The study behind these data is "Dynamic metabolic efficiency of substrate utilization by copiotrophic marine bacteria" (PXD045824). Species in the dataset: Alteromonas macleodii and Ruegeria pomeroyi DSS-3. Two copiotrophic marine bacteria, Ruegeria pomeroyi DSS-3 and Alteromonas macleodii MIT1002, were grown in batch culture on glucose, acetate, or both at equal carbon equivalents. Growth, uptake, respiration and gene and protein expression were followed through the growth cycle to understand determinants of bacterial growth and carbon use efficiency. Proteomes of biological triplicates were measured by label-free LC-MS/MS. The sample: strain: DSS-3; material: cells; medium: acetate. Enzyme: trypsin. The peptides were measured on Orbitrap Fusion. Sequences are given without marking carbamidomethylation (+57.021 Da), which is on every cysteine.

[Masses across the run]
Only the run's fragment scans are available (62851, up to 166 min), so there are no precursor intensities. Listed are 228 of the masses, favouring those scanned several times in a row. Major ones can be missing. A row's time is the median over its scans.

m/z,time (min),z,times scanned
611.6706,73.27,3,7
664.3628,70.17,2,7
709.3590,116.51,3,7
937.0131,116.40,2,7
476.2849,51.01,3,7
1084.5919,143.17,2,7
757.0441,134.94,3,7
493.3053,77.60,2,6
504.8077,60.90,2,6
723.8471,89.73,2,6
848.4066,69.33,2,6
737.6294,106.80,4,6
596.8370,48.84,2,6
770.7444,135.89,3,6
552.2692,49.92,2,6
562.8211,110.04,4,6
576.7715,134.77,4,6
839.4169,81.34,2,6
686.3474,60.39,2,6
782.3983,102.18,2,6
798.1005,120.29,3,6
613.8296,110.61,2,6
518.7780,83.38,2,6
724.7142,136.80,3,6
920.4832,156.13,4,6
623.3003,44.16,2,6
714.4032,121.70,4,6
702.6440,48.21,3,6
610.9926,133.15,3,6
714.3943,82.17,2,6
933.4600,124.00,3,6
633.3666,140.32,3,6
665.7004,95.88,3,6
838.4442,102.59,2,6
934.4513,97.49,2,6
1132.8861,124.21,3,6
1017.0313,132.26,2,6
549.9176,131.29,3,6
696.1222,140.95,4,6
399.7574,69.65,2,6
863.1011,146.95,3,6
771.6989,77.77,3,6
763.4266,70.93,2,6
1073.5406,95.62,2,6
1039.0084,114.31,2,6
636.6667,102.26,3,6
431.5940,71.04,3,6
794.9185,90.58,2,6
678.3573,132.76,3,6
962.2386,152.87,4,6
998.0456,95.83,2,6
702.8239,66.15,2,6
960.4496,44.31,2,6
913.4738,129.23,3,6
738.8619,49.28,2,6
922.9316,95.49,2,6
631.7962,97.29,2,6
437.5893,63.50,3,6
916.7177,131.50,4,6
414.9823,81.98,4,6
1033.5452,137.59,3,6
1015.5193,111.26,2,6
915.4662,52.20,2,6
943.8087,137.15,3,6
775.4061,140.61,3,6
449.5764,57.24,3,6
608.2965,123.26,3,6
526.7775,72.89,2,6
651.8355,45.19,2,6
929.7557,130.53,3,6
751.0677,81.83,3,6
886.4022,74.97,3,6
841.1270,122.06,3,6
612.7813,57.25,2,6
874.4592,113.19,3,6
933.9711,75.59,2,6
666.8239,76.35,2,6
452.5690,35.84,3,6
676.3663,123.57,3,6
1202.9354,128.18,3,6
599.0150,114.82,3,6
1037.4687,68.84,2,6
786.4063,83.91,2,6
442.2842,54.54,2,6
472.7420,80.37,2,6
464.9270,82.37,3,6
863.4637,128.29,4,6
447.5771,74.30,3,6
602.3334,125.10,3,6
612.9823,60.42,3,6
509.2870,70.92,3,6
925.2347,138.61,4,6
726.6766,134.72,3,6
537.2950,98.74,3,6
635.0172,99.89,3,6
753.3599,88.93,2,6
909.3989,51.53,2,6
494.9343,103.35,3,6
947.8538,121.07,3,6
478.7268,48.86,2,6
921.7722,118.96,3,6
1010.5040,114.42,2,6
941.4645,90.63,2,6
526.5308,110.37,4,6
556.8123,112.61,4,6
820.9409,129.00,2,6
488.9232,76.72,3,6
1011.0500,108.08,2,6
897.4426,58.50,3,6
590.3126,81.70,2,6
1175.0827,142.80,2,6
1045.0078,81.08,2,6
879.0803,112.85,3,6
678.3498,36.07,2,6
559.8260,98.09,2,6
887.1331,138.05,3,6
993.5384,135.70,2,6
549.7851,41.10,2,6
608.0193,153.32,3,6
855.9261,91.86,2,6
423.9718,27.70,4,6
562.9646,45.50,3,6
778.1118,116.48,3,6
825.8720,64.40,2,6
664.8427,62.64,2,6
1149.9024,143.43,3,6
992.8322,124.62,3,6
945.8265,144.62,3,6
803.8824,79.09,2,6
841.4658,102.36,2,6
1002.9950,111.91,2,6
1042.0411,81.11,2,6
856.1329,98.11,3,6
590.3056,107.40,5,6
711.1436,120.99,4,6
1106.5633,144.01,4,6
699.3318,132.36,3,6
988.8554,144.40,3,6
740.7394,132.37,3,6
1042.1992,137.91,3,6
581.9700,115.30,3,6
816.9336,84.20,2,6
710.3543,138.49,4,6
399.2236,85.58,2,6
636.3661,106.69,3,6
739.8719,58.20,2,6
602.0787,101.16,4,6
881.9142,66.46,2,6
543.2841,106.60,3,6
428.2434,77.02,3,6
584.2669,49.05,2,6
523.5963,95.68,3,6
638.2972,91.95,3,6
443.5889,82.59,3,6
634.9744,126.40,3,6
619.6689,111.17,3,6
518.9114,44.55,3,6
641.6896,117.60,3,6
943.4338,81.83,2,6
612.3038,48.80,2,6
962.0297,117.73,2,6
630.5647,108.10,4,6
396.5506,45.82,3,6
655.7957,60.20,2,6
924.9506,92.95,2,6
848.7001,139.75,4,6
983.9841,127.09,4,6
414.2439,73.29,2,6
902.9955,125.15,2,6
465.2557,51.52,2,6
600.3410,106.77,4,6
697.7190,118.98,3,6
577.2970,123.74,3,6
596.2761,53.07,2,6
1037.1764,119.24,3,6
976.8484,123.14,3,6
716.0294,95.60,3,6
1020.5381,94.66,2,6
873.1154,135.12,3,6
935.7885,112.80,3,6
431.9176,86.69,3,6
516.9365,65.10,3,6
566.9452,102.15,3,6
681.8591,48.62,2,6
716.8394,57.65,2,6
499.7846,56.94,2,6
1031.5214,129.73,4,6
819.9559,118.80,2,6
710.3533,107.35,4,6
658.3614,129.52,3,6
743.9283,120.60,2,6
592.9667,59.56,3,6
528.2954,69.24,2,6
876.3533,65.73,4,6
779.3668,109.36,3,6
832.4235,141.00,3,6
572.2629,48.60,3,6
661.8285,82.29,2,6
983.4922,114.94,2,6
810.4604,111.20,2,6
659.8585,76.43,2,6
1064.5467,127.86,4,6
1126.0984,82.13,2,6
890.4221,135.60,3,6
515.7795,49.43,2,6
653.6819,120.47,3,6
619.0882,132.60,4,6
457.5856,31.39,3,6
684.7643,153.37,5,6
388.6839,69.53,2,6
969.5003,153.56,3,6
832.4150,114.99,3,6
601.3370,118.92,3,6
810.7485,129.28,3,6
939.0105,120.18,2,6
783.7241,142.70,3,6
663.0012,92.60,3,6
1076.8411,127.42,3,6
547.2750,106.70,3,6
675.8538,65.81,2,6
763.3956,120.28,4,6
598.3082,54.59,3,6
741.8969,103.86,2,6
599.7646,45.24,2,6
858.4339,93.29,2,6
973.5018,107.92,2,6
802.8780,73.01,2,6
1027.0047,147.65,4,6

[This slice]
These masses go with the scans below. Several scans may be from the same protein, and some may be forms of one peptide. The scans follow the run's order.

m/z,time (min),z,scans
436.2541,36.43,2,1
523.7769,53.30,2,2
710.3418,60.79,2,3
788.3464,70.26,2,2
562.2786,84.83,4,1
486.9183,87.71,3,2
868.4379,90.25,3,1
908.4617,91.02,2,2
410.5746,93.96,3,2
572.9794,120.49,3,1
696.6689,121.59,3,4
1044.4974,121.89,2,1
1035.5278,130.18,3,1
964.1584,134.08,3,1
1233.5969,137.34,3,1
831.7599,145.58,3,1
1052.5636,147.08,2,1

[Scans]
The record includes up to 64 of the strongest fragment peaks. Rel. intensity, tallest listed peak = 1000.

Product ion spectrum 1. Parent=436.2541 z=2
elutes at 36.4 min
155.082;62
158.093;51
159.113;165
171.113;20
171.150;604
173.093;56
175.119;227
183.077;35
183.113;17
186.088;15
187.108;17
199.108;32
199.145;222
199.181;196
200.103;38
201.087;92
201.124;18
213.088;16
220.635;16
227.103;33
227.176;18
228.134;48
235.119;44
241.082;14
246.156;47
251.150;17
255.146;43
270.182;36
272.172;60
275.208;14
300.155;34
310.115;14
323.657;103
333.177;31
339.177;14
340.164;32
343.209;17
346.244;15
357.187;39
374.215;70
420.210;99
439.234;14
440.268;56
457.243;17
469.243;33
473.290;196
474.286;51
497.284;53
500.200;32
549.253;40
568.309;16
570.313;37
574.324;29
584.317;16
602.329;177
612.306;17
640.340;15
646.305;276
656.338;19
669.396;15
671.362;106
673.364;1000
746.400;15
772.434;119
Interpreted peaks: 158.093 -> y1-17, 171.113 -> int. VA, 171.150 -> a2, 173.093 -> int. AE-28, 175.119 -> y1, 183.077 -> int. AE-18, 199.145 -> b2, 200.103 -> int. QA, 201.087 -> int. AE, 228.134 -> int. VQ, 246.156 -> y2, 270.182 -> b3, 300.155 -> int. VAE, 357.187 -> y3-17, 374.215 -> y3, 584.317 -> y5-18, 602.329 -> y5, 656.338 -> y6-17, 673.364 -> y6, 772.434 -> y7
Leading candidate: VVAEVQAR
Confidence in the match: 99%
Other possibilities: none found
Protein: Oxidoreductase, zinc-binding dehydrogenase family (SPO1852, Q5LSB6)

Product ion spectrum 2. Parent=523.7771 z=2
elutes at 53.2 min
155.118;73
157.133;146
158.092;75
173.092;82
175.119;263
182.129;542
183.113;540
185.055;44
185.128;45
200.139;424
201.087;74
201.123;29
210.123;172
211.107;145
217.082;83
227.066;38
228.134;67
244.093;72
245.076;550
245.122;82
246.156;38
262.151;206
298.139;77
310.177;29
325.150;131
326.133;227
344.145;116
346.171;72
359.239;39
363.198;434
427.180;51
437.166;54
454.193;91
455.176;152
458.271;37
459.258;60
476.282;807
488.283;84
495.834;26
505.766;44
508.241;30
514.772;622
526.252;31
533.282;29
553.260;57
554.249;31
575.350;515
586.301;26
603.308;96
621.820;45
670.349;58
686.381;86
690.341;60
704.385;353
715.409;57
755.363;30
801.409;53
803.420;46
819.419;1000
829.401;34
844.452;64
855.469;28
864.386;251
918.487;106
Interpreted peaks: 158.092 -> y1-17, 175.119 -> y1, 200.139 -> a2, 210.123 -> b2-18, 211.107 -> b2-17, 217.082 -> int. DE-28, 227.066 -> int. DE-18, 228.134 -> b2, 245.076 -> int. DE, 245.122 -> y2-17, 262.151 -> y2, 325.150 -> b3-18, 326.133 -> b3-17, 344.145 -> int. VDE, 346.171 -> y3-17, 363.198 -> y3, 454.193 -> b4-18, 455.176 -> b4-17, 458.271 -> y4-18, 459.258 -> y4-17, 476.282 -> y4, 514.772 -> precursor-18^2, 553.260 -> b5-18, 554.249 -> b5-17, 575.350 -> y5, 686.381 -> y6-18, 801.409 -> y7-18, 819.419 -> y7, 918.487 -> y8
Leading candidate: QVDEVLTSR
Confidence in the match: 99%
Other possibilities: none found
Protein: Transcriptional regulator, CarD family (SPO1420, Q5LTJ4)
Further peaks fit a co-eluting peptide: ALCTDEIAR, 2+, precursor 524.76. Ions: 185.128 -> b2, 246.156 -> y2, 359.239 -> y3, 488.283 -> y4, 603.308 -> y5, 864.386 -> y7

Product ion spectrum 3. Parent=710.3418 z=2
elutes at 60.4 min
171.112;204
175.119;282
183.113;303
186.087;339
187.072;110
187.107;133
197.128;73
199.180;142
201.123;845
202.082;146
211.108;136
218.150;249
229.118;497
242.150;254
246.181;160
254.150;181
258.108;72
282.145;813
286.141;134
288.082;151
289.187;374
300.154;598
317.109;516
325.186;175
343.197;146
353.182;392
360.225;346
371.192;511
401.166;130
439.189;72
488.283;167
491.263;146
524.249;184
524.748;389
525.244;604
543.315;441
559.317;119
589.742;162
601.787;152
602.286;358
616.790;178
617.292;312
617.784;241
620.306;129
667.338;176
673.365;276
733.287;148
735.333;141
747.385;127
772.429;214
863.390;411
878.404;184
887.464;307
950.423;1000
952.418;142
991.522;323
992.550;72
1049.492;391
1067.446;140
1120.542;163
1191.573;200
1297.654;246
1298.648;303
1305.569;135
Interpreted peaks: 171.112 -> int. VA, 187.072 -> int. AD, 187.107 -> int. VS, 201.123 -> a2, 211.108 -> b2-18, 218.150 -> y2, 229.118 -> b2, 242.150 -> int. VAA, 282.145 -> b3-18, 289.187 -> y3, 300.154 -> b3, 343.197 -> y4-17, 353.182 -> b4-18, 360.225 -> y4, 371.192 -> b4, 491.263 -> y5, 620.306 -> y6, 667.338 -> b8-18, 735.333 -> y7, 863.390 -> y9, 950.423 -> y10, 1049.492 -> y11, 1191.573 -> y13
Leading candidate: EVAAVSGADEMAAAK
Confidence in the match: 99%
Other possibilities: none found
Protein: Transcriptional regulator, CarD family (SPO1420, Q5LTJ4)

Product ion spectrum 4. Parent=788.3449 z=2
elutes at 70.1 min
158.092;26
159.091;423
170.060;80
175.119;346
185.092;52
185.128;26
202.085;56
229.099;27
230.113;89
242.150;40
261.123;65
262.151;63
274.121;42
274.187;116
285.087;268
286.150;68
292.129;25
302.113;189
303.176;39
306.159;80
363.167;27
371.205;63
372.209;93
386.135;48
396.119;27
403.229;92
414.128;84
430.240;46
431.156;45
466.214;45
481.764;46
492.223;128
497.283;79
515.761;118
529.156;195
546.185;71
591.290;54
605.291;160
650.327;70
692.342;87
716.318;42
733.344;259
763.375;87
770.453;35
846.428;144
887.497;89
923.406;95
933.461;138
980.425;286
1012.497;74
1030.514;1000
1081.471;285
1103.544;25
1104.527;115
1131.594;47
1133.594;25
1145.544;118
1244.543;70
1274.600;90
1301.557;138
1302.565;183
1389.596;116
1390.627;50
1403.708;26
Interpreted peaks: 158.092 -> y1-17, 159.091 -> immonium W, 175.119 -> y1, 185.092 -> int. PS, 242.150 -> int. IQ, 274.121 -> a2, 274.187 -> y2, 302.113 -> b2, 403.229 -> y3, 431.156 -> b3, 515.761 -> y9^2, 546.185 -> b4, 605.291 -> y5, 716.318 -> y6-17, 733.344 -> y6, 846.428 -> y7, 933.461 -> y8, 1012.497 -> y9-18, 1030.514 -> y9, 1145.544 -> y10, 1274.600 -> y11, 1389.596 -> y12
Leading candidate: WDEDPSIQSDEVR
Confidence in the match: 90%
Other possibilities: none found
Protein: Uncharacterized protein (SPO1769, Q5LSJ9)

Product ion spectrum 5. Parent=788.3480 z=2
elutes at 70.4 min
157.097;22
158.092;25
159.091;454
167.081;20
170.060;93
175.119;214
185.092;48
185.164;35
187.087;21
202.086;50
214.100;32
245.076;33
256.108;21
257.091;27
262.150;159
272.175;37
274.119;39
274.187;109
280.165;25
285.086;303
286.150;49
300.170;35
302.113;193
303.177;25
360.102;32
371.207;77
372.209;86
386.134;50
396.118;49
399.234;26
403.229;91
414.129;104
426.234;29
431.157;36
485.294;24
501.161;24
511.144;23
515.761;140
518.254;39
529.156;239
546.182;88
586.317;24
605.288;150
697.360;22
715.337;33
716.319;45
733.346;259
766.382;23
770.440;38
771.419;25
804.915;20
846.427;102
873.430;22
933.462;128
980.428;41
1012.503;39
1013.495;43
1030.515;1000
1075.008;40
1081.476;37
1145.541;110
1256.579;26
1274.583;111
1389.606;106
The same precursor as scan 4 and at about the same time. The peaks in common include scan 4's y6, y7, y8, y9, y9^2, y10, y11 and y12.
Interpreted peaks: 157.097 -> int. PS-28, 158.092 -> y1-17, 159.091 -> immonium W, 167.081 -> int. PS-18, 175.119 -> y1, 185.092 -> int. PS, 245.076 -> int. DE, 274.119 -> a2, 274.187 -> y2, 302.113 -> b2, 360.102 -> int. DED, 403.229 -> y3, 426.234 -> int. PSIQ, 431.157 -> b3, 515.761 -> y9^2, 518.254 -> y4, 546.182 -> b4, 605.288 -> y5, 715.337 -> y6-18, 716.319 -> y6-17, 733.346 -> y6, 846.427 -> y7, 933.462 -> y8, 1012.503 -> y9-18, 1013.495 -> y9-17, 1030.515 -> y9, 1145.541 -> y10, 1256.579 -> y11-18, 1274.583 -> y11, 1389.606 -> y12
Leading candidate: WDEDPSIQSDEVR
Confidence in the match: 99%
Other possibilities: none found
Protein: Uncharacterized protein (SPO1769, Q5LSJ9)

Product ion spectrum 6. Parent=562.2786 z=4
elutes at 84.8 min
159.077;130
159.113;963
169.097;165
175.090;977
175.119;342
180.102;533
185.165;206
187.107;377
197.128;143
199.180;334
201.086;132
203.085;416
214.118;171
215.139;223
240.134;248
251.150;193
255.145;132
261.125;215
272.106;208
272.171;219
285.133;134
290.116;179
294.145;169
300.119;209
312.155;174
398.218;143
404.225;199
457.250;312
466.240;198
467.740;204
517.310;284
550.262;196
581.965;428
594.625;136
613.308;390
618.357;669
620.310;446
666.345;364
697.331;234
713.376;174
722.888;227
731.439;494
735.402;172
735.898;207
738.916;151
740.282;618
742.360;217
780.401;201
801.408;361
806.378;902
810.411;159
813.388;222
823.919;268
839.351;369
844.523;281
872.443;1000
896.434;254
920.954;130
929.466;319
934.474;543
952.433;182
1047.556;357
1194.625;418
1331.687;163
Interpreted peaks: 159.077 -> int. AS, 159.113 -> int. SV-28, 169.097 -> int. SV-18, 175.090 -> a2, 175.119 -> y1, 187.107 -> int. SV, 203.085 -> b2, 214.118 -> int. VN, 251.150 -> int. LH, 255.145 -> y2-17, 272.106 -> b3-18, 272.171 -> y2, 285.133 -> int. HF, 290.116 -> b3, 300.119 -> int. PSD, 398.218 -> int. LHF, 457.250 -> y4, 467.740 -> y8^2, 550.262 -> int. PSDLH, 581.965 -> y15^3, 620.310 -> y5, 666.345 -> y11^2, 697.331 -> int. PSDLHF, 722.888 -> y12^2, 780.401 -> y13^2, 806.378 -> y7, 823.919 -> y14^2, 872.443 -> y15^2, 920.954 -> y16-17^2, 929.466 -> y16^2, 934.474 -> y8, 1047.556 -> y9, 1194.625 -> y10, 1331.687 -> y11
Leading candidate: MASVNPSDLHFIKGEYGQPR
Confidence in the match: 99%
Other possibilities: none found
Protein: Oxidoreductase, zinc-binding dehydrogenase family (SPO1852, Q5LSB6)

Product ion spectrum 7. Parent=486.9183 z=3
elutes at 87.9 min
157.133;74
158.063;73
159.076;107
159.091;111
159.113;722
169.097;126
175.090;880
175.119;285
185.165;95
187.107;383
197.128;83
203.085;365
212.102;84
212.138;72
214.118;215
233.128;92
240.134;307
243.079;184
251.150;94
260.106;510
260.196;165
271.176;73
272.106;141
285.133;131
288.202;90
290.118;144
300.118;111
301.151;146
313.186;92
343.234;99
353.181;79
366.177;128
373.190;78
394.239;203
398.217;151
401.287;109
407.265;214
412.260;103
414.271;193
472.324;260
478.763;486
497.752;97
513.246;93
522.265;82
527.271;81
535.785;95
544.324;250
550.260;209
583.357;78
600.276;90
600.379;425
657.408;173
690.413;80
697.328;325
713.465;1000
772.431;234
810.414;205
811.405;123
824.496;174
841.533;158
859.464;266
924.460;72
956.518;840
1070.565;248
Compared with scan 6, this peptide measures about 787.35 Da lighter. The peaks in common include scan 6's b2 and b3. Moved by the same mass, divided by the ion's charge: that scan's y9 to 260.196 (y2 here), y10 to 407.265 (y3 here), y11 to 544.324 (y4 here), y15^2 to 478.763 (y8^2 here), y16^2 to 535.785 (y9^2 here).
Interpreted peaks: 175.090 -> a2, 203.085 -> b2, 260.196 -> y2, 272.106 -> b3-18, 290.118 -> b3, 300.118 -> int. PSD, 301.151 -> int. SVN, 366.177 -> int. DLH, 398.217 -> int. LHF, 407.265 -> y3, 478.763 -> y8^2, 513.246 -> int. DLHF, 527.271 -> y9-17^2, 535.785 -> y9^2, 544.324 -> y4, 550.260 -> int. PSDLH, 600.276 -> b6, 657.408 -> y5, 697.328 -> int. PSDLHF, 772.431 -> y6, 859.464 -> y7, 956.518 -> y8, 1070.565 -> y9
Leading candidate: MASVNPSDLHFIK
Confidence in the match: 99%
Other possibilities: none found
Protein: Oxidoreductase, zinc-binding dehydrogenase family (SPO1852, Q5LSB6)

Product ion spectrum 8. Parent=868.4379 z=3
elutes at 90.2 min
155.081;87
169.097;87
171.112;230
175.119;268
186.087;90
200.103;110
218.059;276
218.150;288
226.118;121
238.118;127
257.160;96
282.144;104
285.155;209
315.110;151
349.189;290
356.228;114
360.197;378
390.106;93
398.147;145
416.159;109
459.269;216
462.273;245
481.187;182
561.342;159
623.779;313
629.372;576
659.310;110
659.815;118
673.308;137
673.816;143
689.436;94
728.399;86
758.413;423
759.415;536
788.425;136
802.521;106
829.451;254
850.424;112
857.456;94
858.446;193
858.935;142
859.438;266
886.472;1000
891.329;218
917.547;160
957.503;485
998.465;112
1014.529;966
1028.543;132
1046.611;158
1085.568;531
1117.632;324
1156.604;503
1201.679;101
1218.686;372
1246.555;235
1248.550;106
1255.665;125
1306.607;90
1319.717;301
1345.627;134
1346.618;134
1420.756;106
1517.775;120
Interpreted peaks: 169.097 -> int. AP, 171.112 -> int. VA, 175.119 -> y1, 186.087 -> int. GQ, 200.103 -> int. AAG, 218.059 -> int. GC, 226.118 -> int. GAP, 257.160 -> int. KGA, 285.155 -> int. VGQ, 356.228 -> b4, 360.197 -> y3, 390.106 -> int. GCGD, 459.269 -> y4, 623.779 -> b13^2, 629.372 -> y6, 673.308 -> b14^2, 673.816 -> b14^2 isotope, 758.413 -> y7, 759.415 -> y7 isotope, 829.451 -> y8, 857.456 -> b9, 886.472 -> y9, 957.503 -> y10, 1014.529 -> y11, 1085.568 -> y12, 1156.604 -> y13, 1246.555 -> b13, 1255.665 -> y14, 1345.627 -> b14, 1346.618 -> b14 isotope
Leading candidate: VKGAPAGFEGCGDVVAAGAGAEGLVGQR picked at isotope +3
Confidence in the match: 99%
Other possibilities: none found
Protein: Oxidoreductase, zinc-binding dehydrogenase family (SPO1852, Q5LSB6)

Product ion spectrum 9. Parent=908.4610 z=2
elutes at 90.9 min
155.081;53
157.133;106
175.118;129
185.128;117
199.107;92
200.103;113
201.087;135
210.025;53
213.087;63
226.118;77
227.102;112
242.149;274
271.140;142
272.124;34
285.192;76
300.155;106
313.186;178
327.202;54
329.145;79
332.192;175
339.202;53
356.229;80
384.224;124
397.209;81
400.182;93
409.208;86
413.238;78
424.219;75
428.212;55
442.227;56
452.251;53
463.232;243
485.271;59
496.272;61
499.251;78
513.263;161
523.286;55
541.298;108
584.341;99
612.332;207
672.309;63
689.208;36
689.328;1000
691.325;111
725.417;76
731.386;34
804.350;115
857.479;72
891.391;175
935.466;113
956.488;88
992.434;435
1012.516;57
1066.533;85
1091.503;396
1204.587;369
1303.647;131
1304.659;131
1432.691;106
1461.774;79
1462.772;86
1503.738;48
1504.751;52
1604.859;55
Interpreted peaks: 157.133 -> a2, 185.128 -> b2, 199.107 -> int. PE-28, 200.103 -> int. GAA, 201.087 -> int. AE, 213.087 -> int. DP, 227.102 -> int. PE, 242.149 -> b3, 272.124 -> int. AAE, 285.192 -> a4, 300.155 -> int. AEV, 313.186 -> b4, 329.145 -> int. GAAE, 332.192 -> y3, 356.229 -> a5, 384.224 -> b5, 413.238 -> int. AEVL, 463.232 -> y4, 485.271 -> a6, 513.263 -> b6, 584.341 -> a7, 612.332 -> b7, 689.328 -> y6, 725.417 -> b8, 804.350 -> y7, 891.391 -> y8, 992.434 -> y9, 1091.503 -> y10, 1204.587 -> y11, 1303.647 -> y12, 1304.659 -> y12 isotope, 1432.691 -> y13, 1503.738 -> y14, 1504.751 -> y14 isotope
Leading candidate: ALGAAEVLVTSDPEMGQK
Confidence in the match: 99%
Other possibilities: none found
Protein: Oxidoreductase, zinc-binding dehydrogenase family (SPO1852, Q5LSB6)

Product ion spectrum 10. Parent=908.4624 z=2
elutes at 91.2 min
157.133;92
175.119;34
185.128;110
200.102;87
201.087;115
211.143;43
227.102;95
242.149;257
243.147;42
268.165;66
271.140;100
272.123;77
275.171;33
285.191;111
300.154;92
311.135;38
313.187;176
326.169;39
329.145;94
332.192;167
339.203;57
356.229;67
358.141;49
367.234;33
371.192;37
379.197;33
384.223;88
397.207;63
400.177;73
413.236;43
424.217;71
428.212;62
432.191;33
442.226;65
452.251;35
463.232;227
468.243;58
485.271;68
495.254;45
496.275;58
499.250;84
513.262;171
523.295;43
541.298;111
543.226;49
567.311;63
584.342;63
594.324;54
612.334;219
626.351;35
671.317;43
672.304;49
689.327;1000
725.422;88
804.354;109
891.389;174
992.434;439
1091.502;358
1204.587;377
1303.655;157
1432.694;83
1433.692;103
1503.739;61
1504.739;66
The same precursor as scan 9 and at about the same time. Shared peaks include scan 9's y7, y8, y9, y10, y11, y12, y13 and y14.
Interpreted peaks: 157.133 -> a2, 185.128 -> b2, 200.102 -> int. GAA, 201.087 -> int. AE, 227.102 -> int. PE, 242.149 -> b3, 272.123 -> int. AAE, 275.171 -> y2, 285.191 -> a4, 300.154 -> int. AEV, 313.187 -> b4, 329.145 -> int. GAAE, 332.192 -> y3, 356.229 -> a5, 358.141 -> int. PEM, 371.192 -> int. AAEV, 384.223 -> b5, 413.236 -> int. AEVL, 463.232 -> y4, 485.271 -> a6, 495.254 -> b6-18, 513.262 -> b6, 543.226 -> int. PEMGQ, 584.342 -> a7, 594.324 -> b7-18, 612.334 -> b7, 671.317 -> y6-18, 672.304 -> y6-17, 689.327 -> y6, 725.422 -> b8, 804.354 -> y7, 891.389 -> y8, 992.434 -> y9, 1091.502 -> y10, 1204.587 -> y11, 1303.655 -> y12, 1432.694 -> y13, 1433.692 -> y13 isotope, 1503.739 -> y14, 1504.739 -> y14 isotope
Leading candidate: ALGAAEVLVTSDPEMGQK
Confidence in the match: 99%
Other possibilities: none found
Protein: Oxidoreductase, zinc-binding dehydrogenase family (SPO1852, Q5LSB6)

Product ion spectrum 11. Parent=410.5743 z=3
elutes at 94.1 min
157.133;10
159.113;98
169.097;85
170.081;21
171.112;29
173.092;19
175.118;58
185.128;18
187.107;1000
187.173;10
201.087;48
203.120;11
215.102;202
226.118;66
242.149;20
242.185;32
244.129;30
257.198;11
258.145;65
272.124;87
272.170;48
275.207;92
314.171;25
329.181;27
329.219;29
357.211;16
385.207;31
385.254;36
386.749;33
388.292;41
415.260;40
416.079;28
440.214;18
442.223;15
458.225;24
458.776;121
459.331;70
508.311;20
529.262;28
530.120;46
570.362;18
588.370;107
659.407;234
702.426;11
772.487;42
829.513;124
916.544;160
Interpreted peaks: 157.133 -> int. LA-28, 171.112 -> int. GL, 173.092 -> int. AE-28, 185.128 -> int. LA, 187.107 -> a2, 201.087 -> int. AE, 215.102 -> b2, 226.118 -> int. VSG-18, 242.149 -> int. GLA, 242.185 -> int. LK, 244.129 -> int. VSG, 257.198 -> y2-18, 258.145 -> int. SGL, 272.124 -> int. AEA, 275.207 -> y2, 314.171 -> b3, 329.181 -> int. SGLA, 357.211 -> int. VSGL, 385.207 -> int. LAEA, 386.749 -> y7^2, 388.292 -> y3, 415.260 -> y8^2, 440.214 -> b5-18, 458.225 -> b5, 458.776 -> y9^2, 459.331 -> y4, 508.311 -> y10^2, 570.362 -> y5-18, 588.370 -> y5, 659.407 -> y6, 772.487 -> y7, 829.513 -> y8, 916.544 -> y9
Leading candidate: DVVSGLAEALKK
Confidence in the match: 99%
Other possibilities: none found
Protein: Oxidoreductase, zinc-binding dehydrogenase family (SPO1852, Q5LSB6)

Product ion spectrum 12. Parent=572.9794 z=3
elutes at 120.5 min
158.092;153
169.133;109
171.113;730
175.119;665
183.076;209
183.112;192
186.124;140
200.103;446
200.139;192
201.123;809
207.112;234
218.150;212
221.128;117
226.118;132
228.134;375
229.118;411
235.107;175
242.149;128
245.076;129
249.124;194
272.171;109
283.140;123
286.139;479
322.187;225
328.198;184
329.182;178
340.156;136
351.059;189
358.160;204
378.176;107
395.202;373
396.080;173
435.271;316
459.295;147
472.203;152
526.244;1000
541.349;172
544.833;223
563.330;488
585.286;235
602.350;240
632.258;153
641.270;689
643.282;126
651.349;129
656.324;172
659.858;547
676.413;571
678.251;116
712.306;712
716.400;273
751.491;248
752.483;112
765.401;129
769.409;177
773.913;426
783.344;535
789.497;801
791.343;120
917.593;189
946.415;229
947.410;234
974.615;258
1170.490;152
Interpreted peaks: 158.092 -> y1-17, 171.113 -> b2, 175.119 -> y1, 286.139 -> b3, 322.187 -> y2, 435.271 -> y3, 459.295 -> y7^2, 544.833 -> y9^2, 563.330 -> y4, 602.350 -> y10^2, 651.349 -> y11-17^2, 659.858 -> y11^2, 676.413 -> y5, 716.400 -> y12^2, 765.401 -> y13-17^2, 773.913 -> y13^2, 789.497 -> y6, 917.593 -> y7, 974.615 -> y8
Leading candidate: GLDLDDNGKLLQLFR
Confidence in the match: 99%
Other possibilities: none found
Protein: 4-hydroxybenzoate octaprenyltransferase (ubiA, Q5LMD4)
Further peaks fit a co-eluting peptide: INLEDIAYAADMGYR, 3+, precursor 572.27. Ions: 228.134 -> b2, 395.202 -> y3, 526.244 -> y4, 585.286 -> b5, 641.270 -> y5, 712.306 -> y6, 769.409 -> b7, 783.344 -> y7

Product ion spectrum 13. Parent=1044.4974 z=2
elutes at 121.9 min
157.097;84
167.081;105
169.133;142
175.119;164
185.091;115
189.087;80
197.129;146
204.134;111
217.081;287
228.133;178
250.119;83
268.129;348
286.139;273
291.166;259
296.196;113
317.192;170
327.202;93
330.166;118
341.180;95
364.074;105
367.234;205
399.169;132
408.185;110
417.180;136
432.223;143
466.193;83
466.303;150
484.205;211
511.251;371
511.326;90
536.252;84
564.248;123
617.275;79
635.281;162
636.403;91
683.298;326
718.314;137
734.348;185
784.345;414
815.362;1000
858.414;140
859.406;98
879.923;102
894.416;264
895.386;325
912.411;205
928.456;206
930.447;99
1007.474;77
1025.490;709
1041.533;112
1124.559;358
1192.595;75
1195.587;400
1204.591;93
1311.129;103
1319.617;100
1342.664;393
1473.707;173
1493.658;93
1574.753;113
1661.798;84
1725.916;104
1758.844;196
Interpreted peaks: 157.097 -> int. PS-28, 167.081 -> int. PS-18, 185.091 -> int. PS, 189.087 -> a2, 204.134 -> y2, 217.081 -> b2, 268.129 -> int. PST-18, 286.139 -> int. PST, 291.166 -> y3, 330.166 -> b3, 417.180 -> int. PSTM, 511.251 -> y5, 564.248 -> int. PSTMF, 635.281 -> int. PSTMFA, 683.298 -> y7, 784.345 -> y8, 879.923 -> y17^2, 895.386 -> y9-17, 912.411 -> y9, 1007.474 -> y10-18, 1025.490 -> y10, 1124.559 -> y11, 1195.587 -> y12, 1342.664 -> y13, 1473.707 -> y14, 1574.753 -> y15, 1661.798 -> y16, 1758.844 -> y17
Leading candidate: TDIPSTMFAVLQTGDGYSGK
Confidence in the match: 99%
Other possibilities: none found
Protein: Oxidoreductase, zinc-binding dehydrogenase family (SPO1852, Q5LSB6)

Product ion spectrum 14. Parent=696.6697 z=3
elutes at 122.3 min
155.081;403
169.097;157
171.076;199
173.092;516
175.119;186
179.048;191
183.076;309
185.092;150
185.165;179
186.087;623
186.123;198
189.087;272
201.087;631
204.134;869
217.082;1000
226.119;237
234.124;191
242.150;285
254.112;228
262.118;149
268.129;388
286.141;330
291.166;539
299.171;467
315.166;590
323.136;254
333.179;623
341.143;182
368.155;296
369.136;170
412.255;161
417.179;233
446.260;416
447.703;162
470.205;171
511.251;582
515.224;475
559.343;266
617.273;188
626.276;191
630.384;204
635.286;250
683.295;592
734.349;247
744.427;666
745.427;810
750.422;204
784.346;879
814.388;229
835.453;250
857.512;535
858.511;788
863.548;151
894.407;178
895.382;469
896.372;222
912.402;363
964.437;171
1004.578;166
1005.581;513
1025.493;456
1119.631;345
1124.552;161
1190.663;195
The same neutral mass as scan 13, at another charge and at about the same time. Recurring here: scan 13's y2, y3, y5, y7, y8, y9, y10 and y11.
Interpreted peaks: 186.123 -> y2-18, 189.087 -> a2, 204.134 -> y2, 217.082 -> b2, 268.129 -> int. PST-18, 286.141 -> int. PST, 291.166 -> y3, 412.255 -> int. AVLQ, 417.179 -> int. PSTM, 447.703 -> y9-18^2, 511.251 -> y5, 626.276 -> y6, 635.286 -> int. PSTMFA, 683.295 -> y7, 784.346 -> y8, 895.382 -> y9-17, 912.402 -> y9, 964.437 -> b9, 1025.493 -> y10, 1124.552 -> y11
Leading candidate: TDIPSTMFAVLQTGDGYSGK
Confidence in the match: 99%
Other possibilities: none found
Protein: Oxidoreductase, zinc-binding dehydrogenase family (SPO1852, Q5LSB6)
Further peaks fit a co-eluting peptide: EAANFLNALIEGK, 2+, precursor 695.37. Ions: 201.087 -> b2, 446.260 -> y4, 559.343 -> y5, 630.384 -> y6, 744.427 -> y7, 857.512 -> y8, 1004.578 -> y9

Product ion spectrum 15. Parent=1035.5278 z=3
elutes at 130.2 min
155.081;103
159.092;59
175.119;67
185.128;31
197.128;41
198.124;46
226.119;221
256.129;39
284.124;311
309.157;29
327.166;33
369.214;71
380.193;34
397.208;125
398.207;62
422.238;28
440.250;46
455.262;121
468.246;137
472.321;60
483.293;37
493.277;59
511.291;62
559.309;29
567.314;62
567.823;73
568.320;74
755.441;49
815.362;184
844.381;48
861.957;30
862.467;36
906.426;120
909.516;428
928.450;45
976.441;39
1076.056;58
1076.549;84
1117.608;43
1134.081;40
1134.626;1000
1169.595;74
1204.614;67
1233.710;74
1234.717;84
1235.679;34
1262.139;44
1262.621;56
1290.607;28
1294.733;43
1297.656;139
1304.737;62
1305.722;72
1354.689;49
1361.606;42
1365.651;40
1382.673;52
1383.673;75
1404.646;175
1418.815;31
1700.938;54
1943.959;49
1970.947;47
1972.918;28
Interpreted peaks: 155.081 -> b2-18, 159.092 -> immonium W, 175.119 -> y1, 185.128 -> int. AI, 197.128 -> int. VP, 198.124 -> int. PQ-28, 226.119 -> int. PQ, 256.129 -> int. TGP, 284.124 -> int. PGE, 309.157 -> b4-18, 327.166 -> b4, 369.214 -> y7-18^2, 380.193 -> b5-18, 397.208 -> int. PGEI, 398.207 -> b5, 422.238 -> int. VPQP, 455.262 -> y9^2, 468.246 -> int. PAIAD, 472.321 -> y4, 483.293 -> a6, 493.277 -> b6-18, 511.291 -> b6, 559.309 -> y11-17^2, 567.314 -> int. PGEIAV, 567.823 -> y11^2, 568.320 -> y11^2 isotope, 755.441 -> y7, 909.516 -> y9, 1076.056 -> y20^2, 1076.549 -> y20^2 isotope, 1117.608 -> y11-17, 1134.626 -> y11, 1204.614 -> y23^2, 1233.710 -> y12, 1234.717 -> y12 isotope, 1262.139 -> y24^2, 1297.656 -> y25^2, 1304.737 -> y13, 1404.646 -> b14, 1700.938 -> y17, 1970.947 -> b20
Leading candidate: ATGPAIADAADWLEPGEIAVPQPGPGEALIR, carrying a sodium ion in place of a proton (+21.982 Da) at an undetermined site
Confidence in the match: 40%
Other possibilities: none found
Protein: Oxidoreductase, zinc-binding dehydrogenase family (SPO1852, Q5LSB6), if the peptide is right

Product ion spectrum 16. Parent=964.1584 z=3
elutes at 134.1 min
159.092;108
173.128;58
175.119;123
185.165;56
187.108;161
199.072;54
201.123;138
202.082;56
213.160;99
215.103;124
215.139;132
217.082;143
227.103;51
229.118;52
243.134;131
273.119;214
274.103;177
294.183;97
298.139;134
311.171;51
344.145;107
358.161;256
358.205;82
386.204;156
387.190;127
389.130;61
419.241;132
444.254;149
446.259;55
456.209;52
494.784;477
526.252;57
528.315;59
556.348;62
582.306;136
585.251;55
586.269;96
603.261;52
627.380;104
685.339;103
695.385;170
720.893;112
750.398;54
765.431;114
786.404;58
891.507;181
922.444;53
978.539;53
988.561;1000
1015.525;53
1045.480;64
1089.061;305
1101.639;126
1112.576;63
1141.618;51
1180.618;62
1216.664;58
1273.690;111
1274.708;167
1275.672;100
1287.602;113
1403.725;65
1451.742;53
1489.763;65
Interpreted peaks: no assignments
Leading candidate: no peptide assigned
Some peaks fit a peptide that may have been co-isolated: SGGAILGESSDALELSEGDLPPVIYFPR, 3+, precursor 963.82. Ions: 175.119 -> y1, 202.082 -> b3, 273.119 -> b4, 386.204 -> b5, 419.241 -> y3, 582.306 -> y4, 695.385 -> y5, 891.507 -> y7, 988.561 -> y8, 1045.480 -> b12, 1101.639 -> y9, 1273.690 -> y11, 1287.602 -> b14, 1489.763 -> y13

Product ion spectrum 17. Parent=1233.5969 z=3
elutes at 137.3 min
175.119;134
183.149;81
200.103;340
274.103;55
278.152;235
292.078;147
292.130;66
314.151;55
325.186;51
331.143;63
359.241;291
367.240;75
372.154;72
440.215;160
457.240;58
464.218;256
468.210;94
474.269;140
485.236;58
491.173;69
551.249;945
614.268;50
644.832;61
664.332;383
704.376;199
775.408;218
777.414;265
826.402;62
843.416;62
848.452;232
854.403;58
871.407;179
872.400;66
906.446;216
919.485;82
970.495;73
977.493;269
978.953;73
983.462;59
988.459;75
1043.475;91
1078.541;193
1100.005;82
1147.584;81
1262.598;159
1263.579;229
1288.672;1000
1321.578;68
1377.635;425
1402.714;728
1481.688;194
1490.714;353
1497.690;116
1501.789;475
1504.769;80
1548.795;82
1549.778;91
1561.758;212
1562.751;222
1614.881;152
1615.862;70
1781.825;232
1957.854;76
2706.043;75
Interpreted peaks: 175.119 -> y1, 200.103 -> b2, 292.078 -> int. MC, 325.186 -> int. NPL, 331.143 -> b3, 359.241 -> y3, 457.240 -> y4-17, 474.269 -> y4, 491.173 -> b4, 644.832 -> y12^2, 704.376 -> y6, 775.408 -> y7, 871.407 -> b15^2, 906.446 -> y8, 970.495 -> b8, 977.493 -> y9, 978.953 -> b18^2, 1078.541 -> y10, 1288.672 -> y12, 1402.714 -> y13, 1497.690 -> b13, 1501.789 -> y14, 1614.881 -> y15
Leading candidate: AQMCIPLRPDISDEDGSAQIVNPLTAMAMVDIAR
Confidence in the match: 90%
Other possibilities: none found
Protein: Oxidoreductase, zinc-binding dehydrogenase family (SPO1852, Q5LSB6)
Further peaks fit a co-eluting peptide: AGENLETGVFNMGLAEEGVGYALDDNNAALISGEMK, 3+, precursor 1233.91. Ions: 278.152 -> y2, 372.154 -> b4, 464.218 -> y4, 485.236 -> b5, 551.249 -> y5, 664.332 -> y6, 777.414 -> y7, 848.452 -> y8, 919.485 -> y9, 1147.584 -> y11, 1262.598 -> y12, 1377.635 -> y13, 1490.714 -> y14, 1561.758 -> y15, 1781.825 -> y17

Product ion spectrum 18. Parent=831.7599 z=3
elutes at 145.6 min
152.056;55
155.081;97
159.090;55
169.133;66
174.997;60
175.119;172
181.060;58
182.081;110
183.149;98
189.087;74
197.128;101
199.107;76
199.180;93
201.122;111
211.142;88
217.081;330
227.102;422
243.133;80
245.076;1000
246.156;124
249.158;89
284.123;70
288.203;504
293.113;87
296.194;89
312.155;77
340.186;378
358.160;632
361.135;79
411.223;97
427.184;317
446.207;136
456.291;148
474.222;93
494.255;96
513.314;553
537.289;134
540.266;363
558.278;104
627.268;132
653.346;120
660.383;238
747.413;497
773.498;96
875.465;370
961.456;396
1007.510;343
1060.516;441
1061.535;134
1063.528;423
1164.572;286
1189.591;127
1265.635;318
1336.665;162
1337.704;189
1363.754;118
Interpreted peaks: no assignments
Leading candidate: not identified

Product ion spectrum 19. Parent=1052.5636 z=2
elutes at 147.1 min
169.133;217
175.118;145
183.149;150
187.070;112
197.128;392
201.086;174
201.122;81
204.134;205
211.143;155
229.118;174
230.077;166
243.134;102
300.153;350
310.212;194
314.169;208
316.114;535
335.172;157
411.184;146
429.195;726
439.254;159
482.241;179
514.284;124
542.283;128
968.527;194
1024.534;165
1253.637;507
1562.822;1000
Interpreted peaks: 169.133 -> int. PV-28, 183.149 -> int. LP-28, 187.070 -> int. DA, 197.128 -> int. PV, 201.086 -> int. AE, 201.122 -> a2, 204.134 -> y2, 211.143 -> int. LP, 229.118 -> b2, 243.134 -> int. EL, 300.153 -> b3, 310.212 -> int. LPV, 314.169 -> int. AEL, 316.114 -> int. DAE, 335.172 -> y3, 411.184 -> b4-18, 429.195 -> b4, 439.254 -> int. ELPV, 482.241 -> y4, 514.284 -> a5, 542.283 -> b5, 1024.534 -> y9, 1253.637 -> y11, 1562.822 -> y14
Leading candidate: LDAELPVLTQMGQLIFMGK
Confidence in the match: 99%
Other possibilities: none found
Protein: Oxidoreductase, zinc-binding dehydrogenase family (SPO1852, Q5LSB6)

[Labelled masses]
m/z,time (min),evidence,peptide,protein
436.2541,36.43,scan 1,VVAEVQAR,"Oxidoreductase, zinc-binding dehydrogenase family (Q5LSB6)"
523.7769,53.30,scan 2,QVDEVLTSR,"Transcriptional regulator, CarD family (Q5LTJ4)"
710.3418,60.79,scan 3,EVAAVSGADEMAAAK,"Transcriptional regulator, CarD family (Q5LTJ4)"
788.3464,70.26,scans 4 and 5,WDEDPSIQSDEVR,Uncharacterized protein (Q5LSJ9)
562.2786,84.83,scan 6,MASVNPSDLHFIKGEYGQPR,"Oxidoreductase, zinc-binding dehydrogenase family (Q5LSB6)"
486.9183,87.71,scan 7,MASVNPSDLHFIK,"Oxidoreductase, zinc-binding dehydrogenase family (Q5LSB6)"
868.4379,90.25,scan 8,VKGAPAGFEGCGDVVAAGAGAEGLVGQR picked at isotope +3,"Oxidoreductase, zinc-binding dehydrogenase family (Q5LSB6)"
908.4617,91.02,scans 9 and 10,ALGAAEVLVTSDPEMGQK,"Oxidoreductase, zinc-binding dehydrogenase family (Q5LSB6)"
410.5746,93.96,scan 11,DVVSGLAEALKK,"Oxidoreductase, zinc-binding dehydrogenase family (Q5LSB6)"
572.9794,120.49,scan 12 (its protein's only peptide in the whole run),GLDLDDNGKLLQLFR,ubiA (rests on one peptide)
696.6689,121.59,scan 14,TDIPSTMFAVLQTGDGYSGK,"Oxidoreductase, zinc-binding dehydrogenase family (Q5LSB6)"
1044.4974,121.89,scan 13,TDIPSTMFAVLQTGDGYSGK,"Oxidoreductase, zinc-binding dehydrogenase family (Q5LSB6)"
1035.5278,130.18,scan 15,ATGPAIADAADWLEPGEIAVPQPGPGEALIR with a sodium ion in place of a proton (+21.982 Da) (unlocalised) (only a guess),"Oxidoreductase, zinc-binding dehydrogenase family (Q5LSB6), if the peptide is right"
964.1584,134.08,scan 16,not assigned,-
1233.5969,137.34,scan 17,AQMCIPLRPDISDEDGSAQIVNPLTAMAMVDIAR,"Oxidoreductase, zinc-binding dehydrogenase family (Q5LSB6)"
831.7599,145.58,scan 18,not assigned,-
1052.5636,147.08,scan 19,LDAELPVLTQMGQLIFMGK,"Oxidoreductase, zinc-binding dehydrogenase family (Q5LSB6)"

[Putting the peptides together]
- Scans 1, 6, 7, 8, 9, 10, 11, 13, 14, 17 and 19: 9 peptides of Oxidoreductase, zinc-binding dehydrogenase family (SPO1852, Q5LSB6). These scans cover residues 2-21, 55-102, 121-154, 199-216, 257-275, 297-304 and 322-333 of its 342 residues. Scan 15 may belong here too.
- Scans 2 and 3: 2 peptides of Transcriptional regulator, CarD family (SPO1420, Q5LTJ4). These scans cover residues 144-167 of its 169 residues.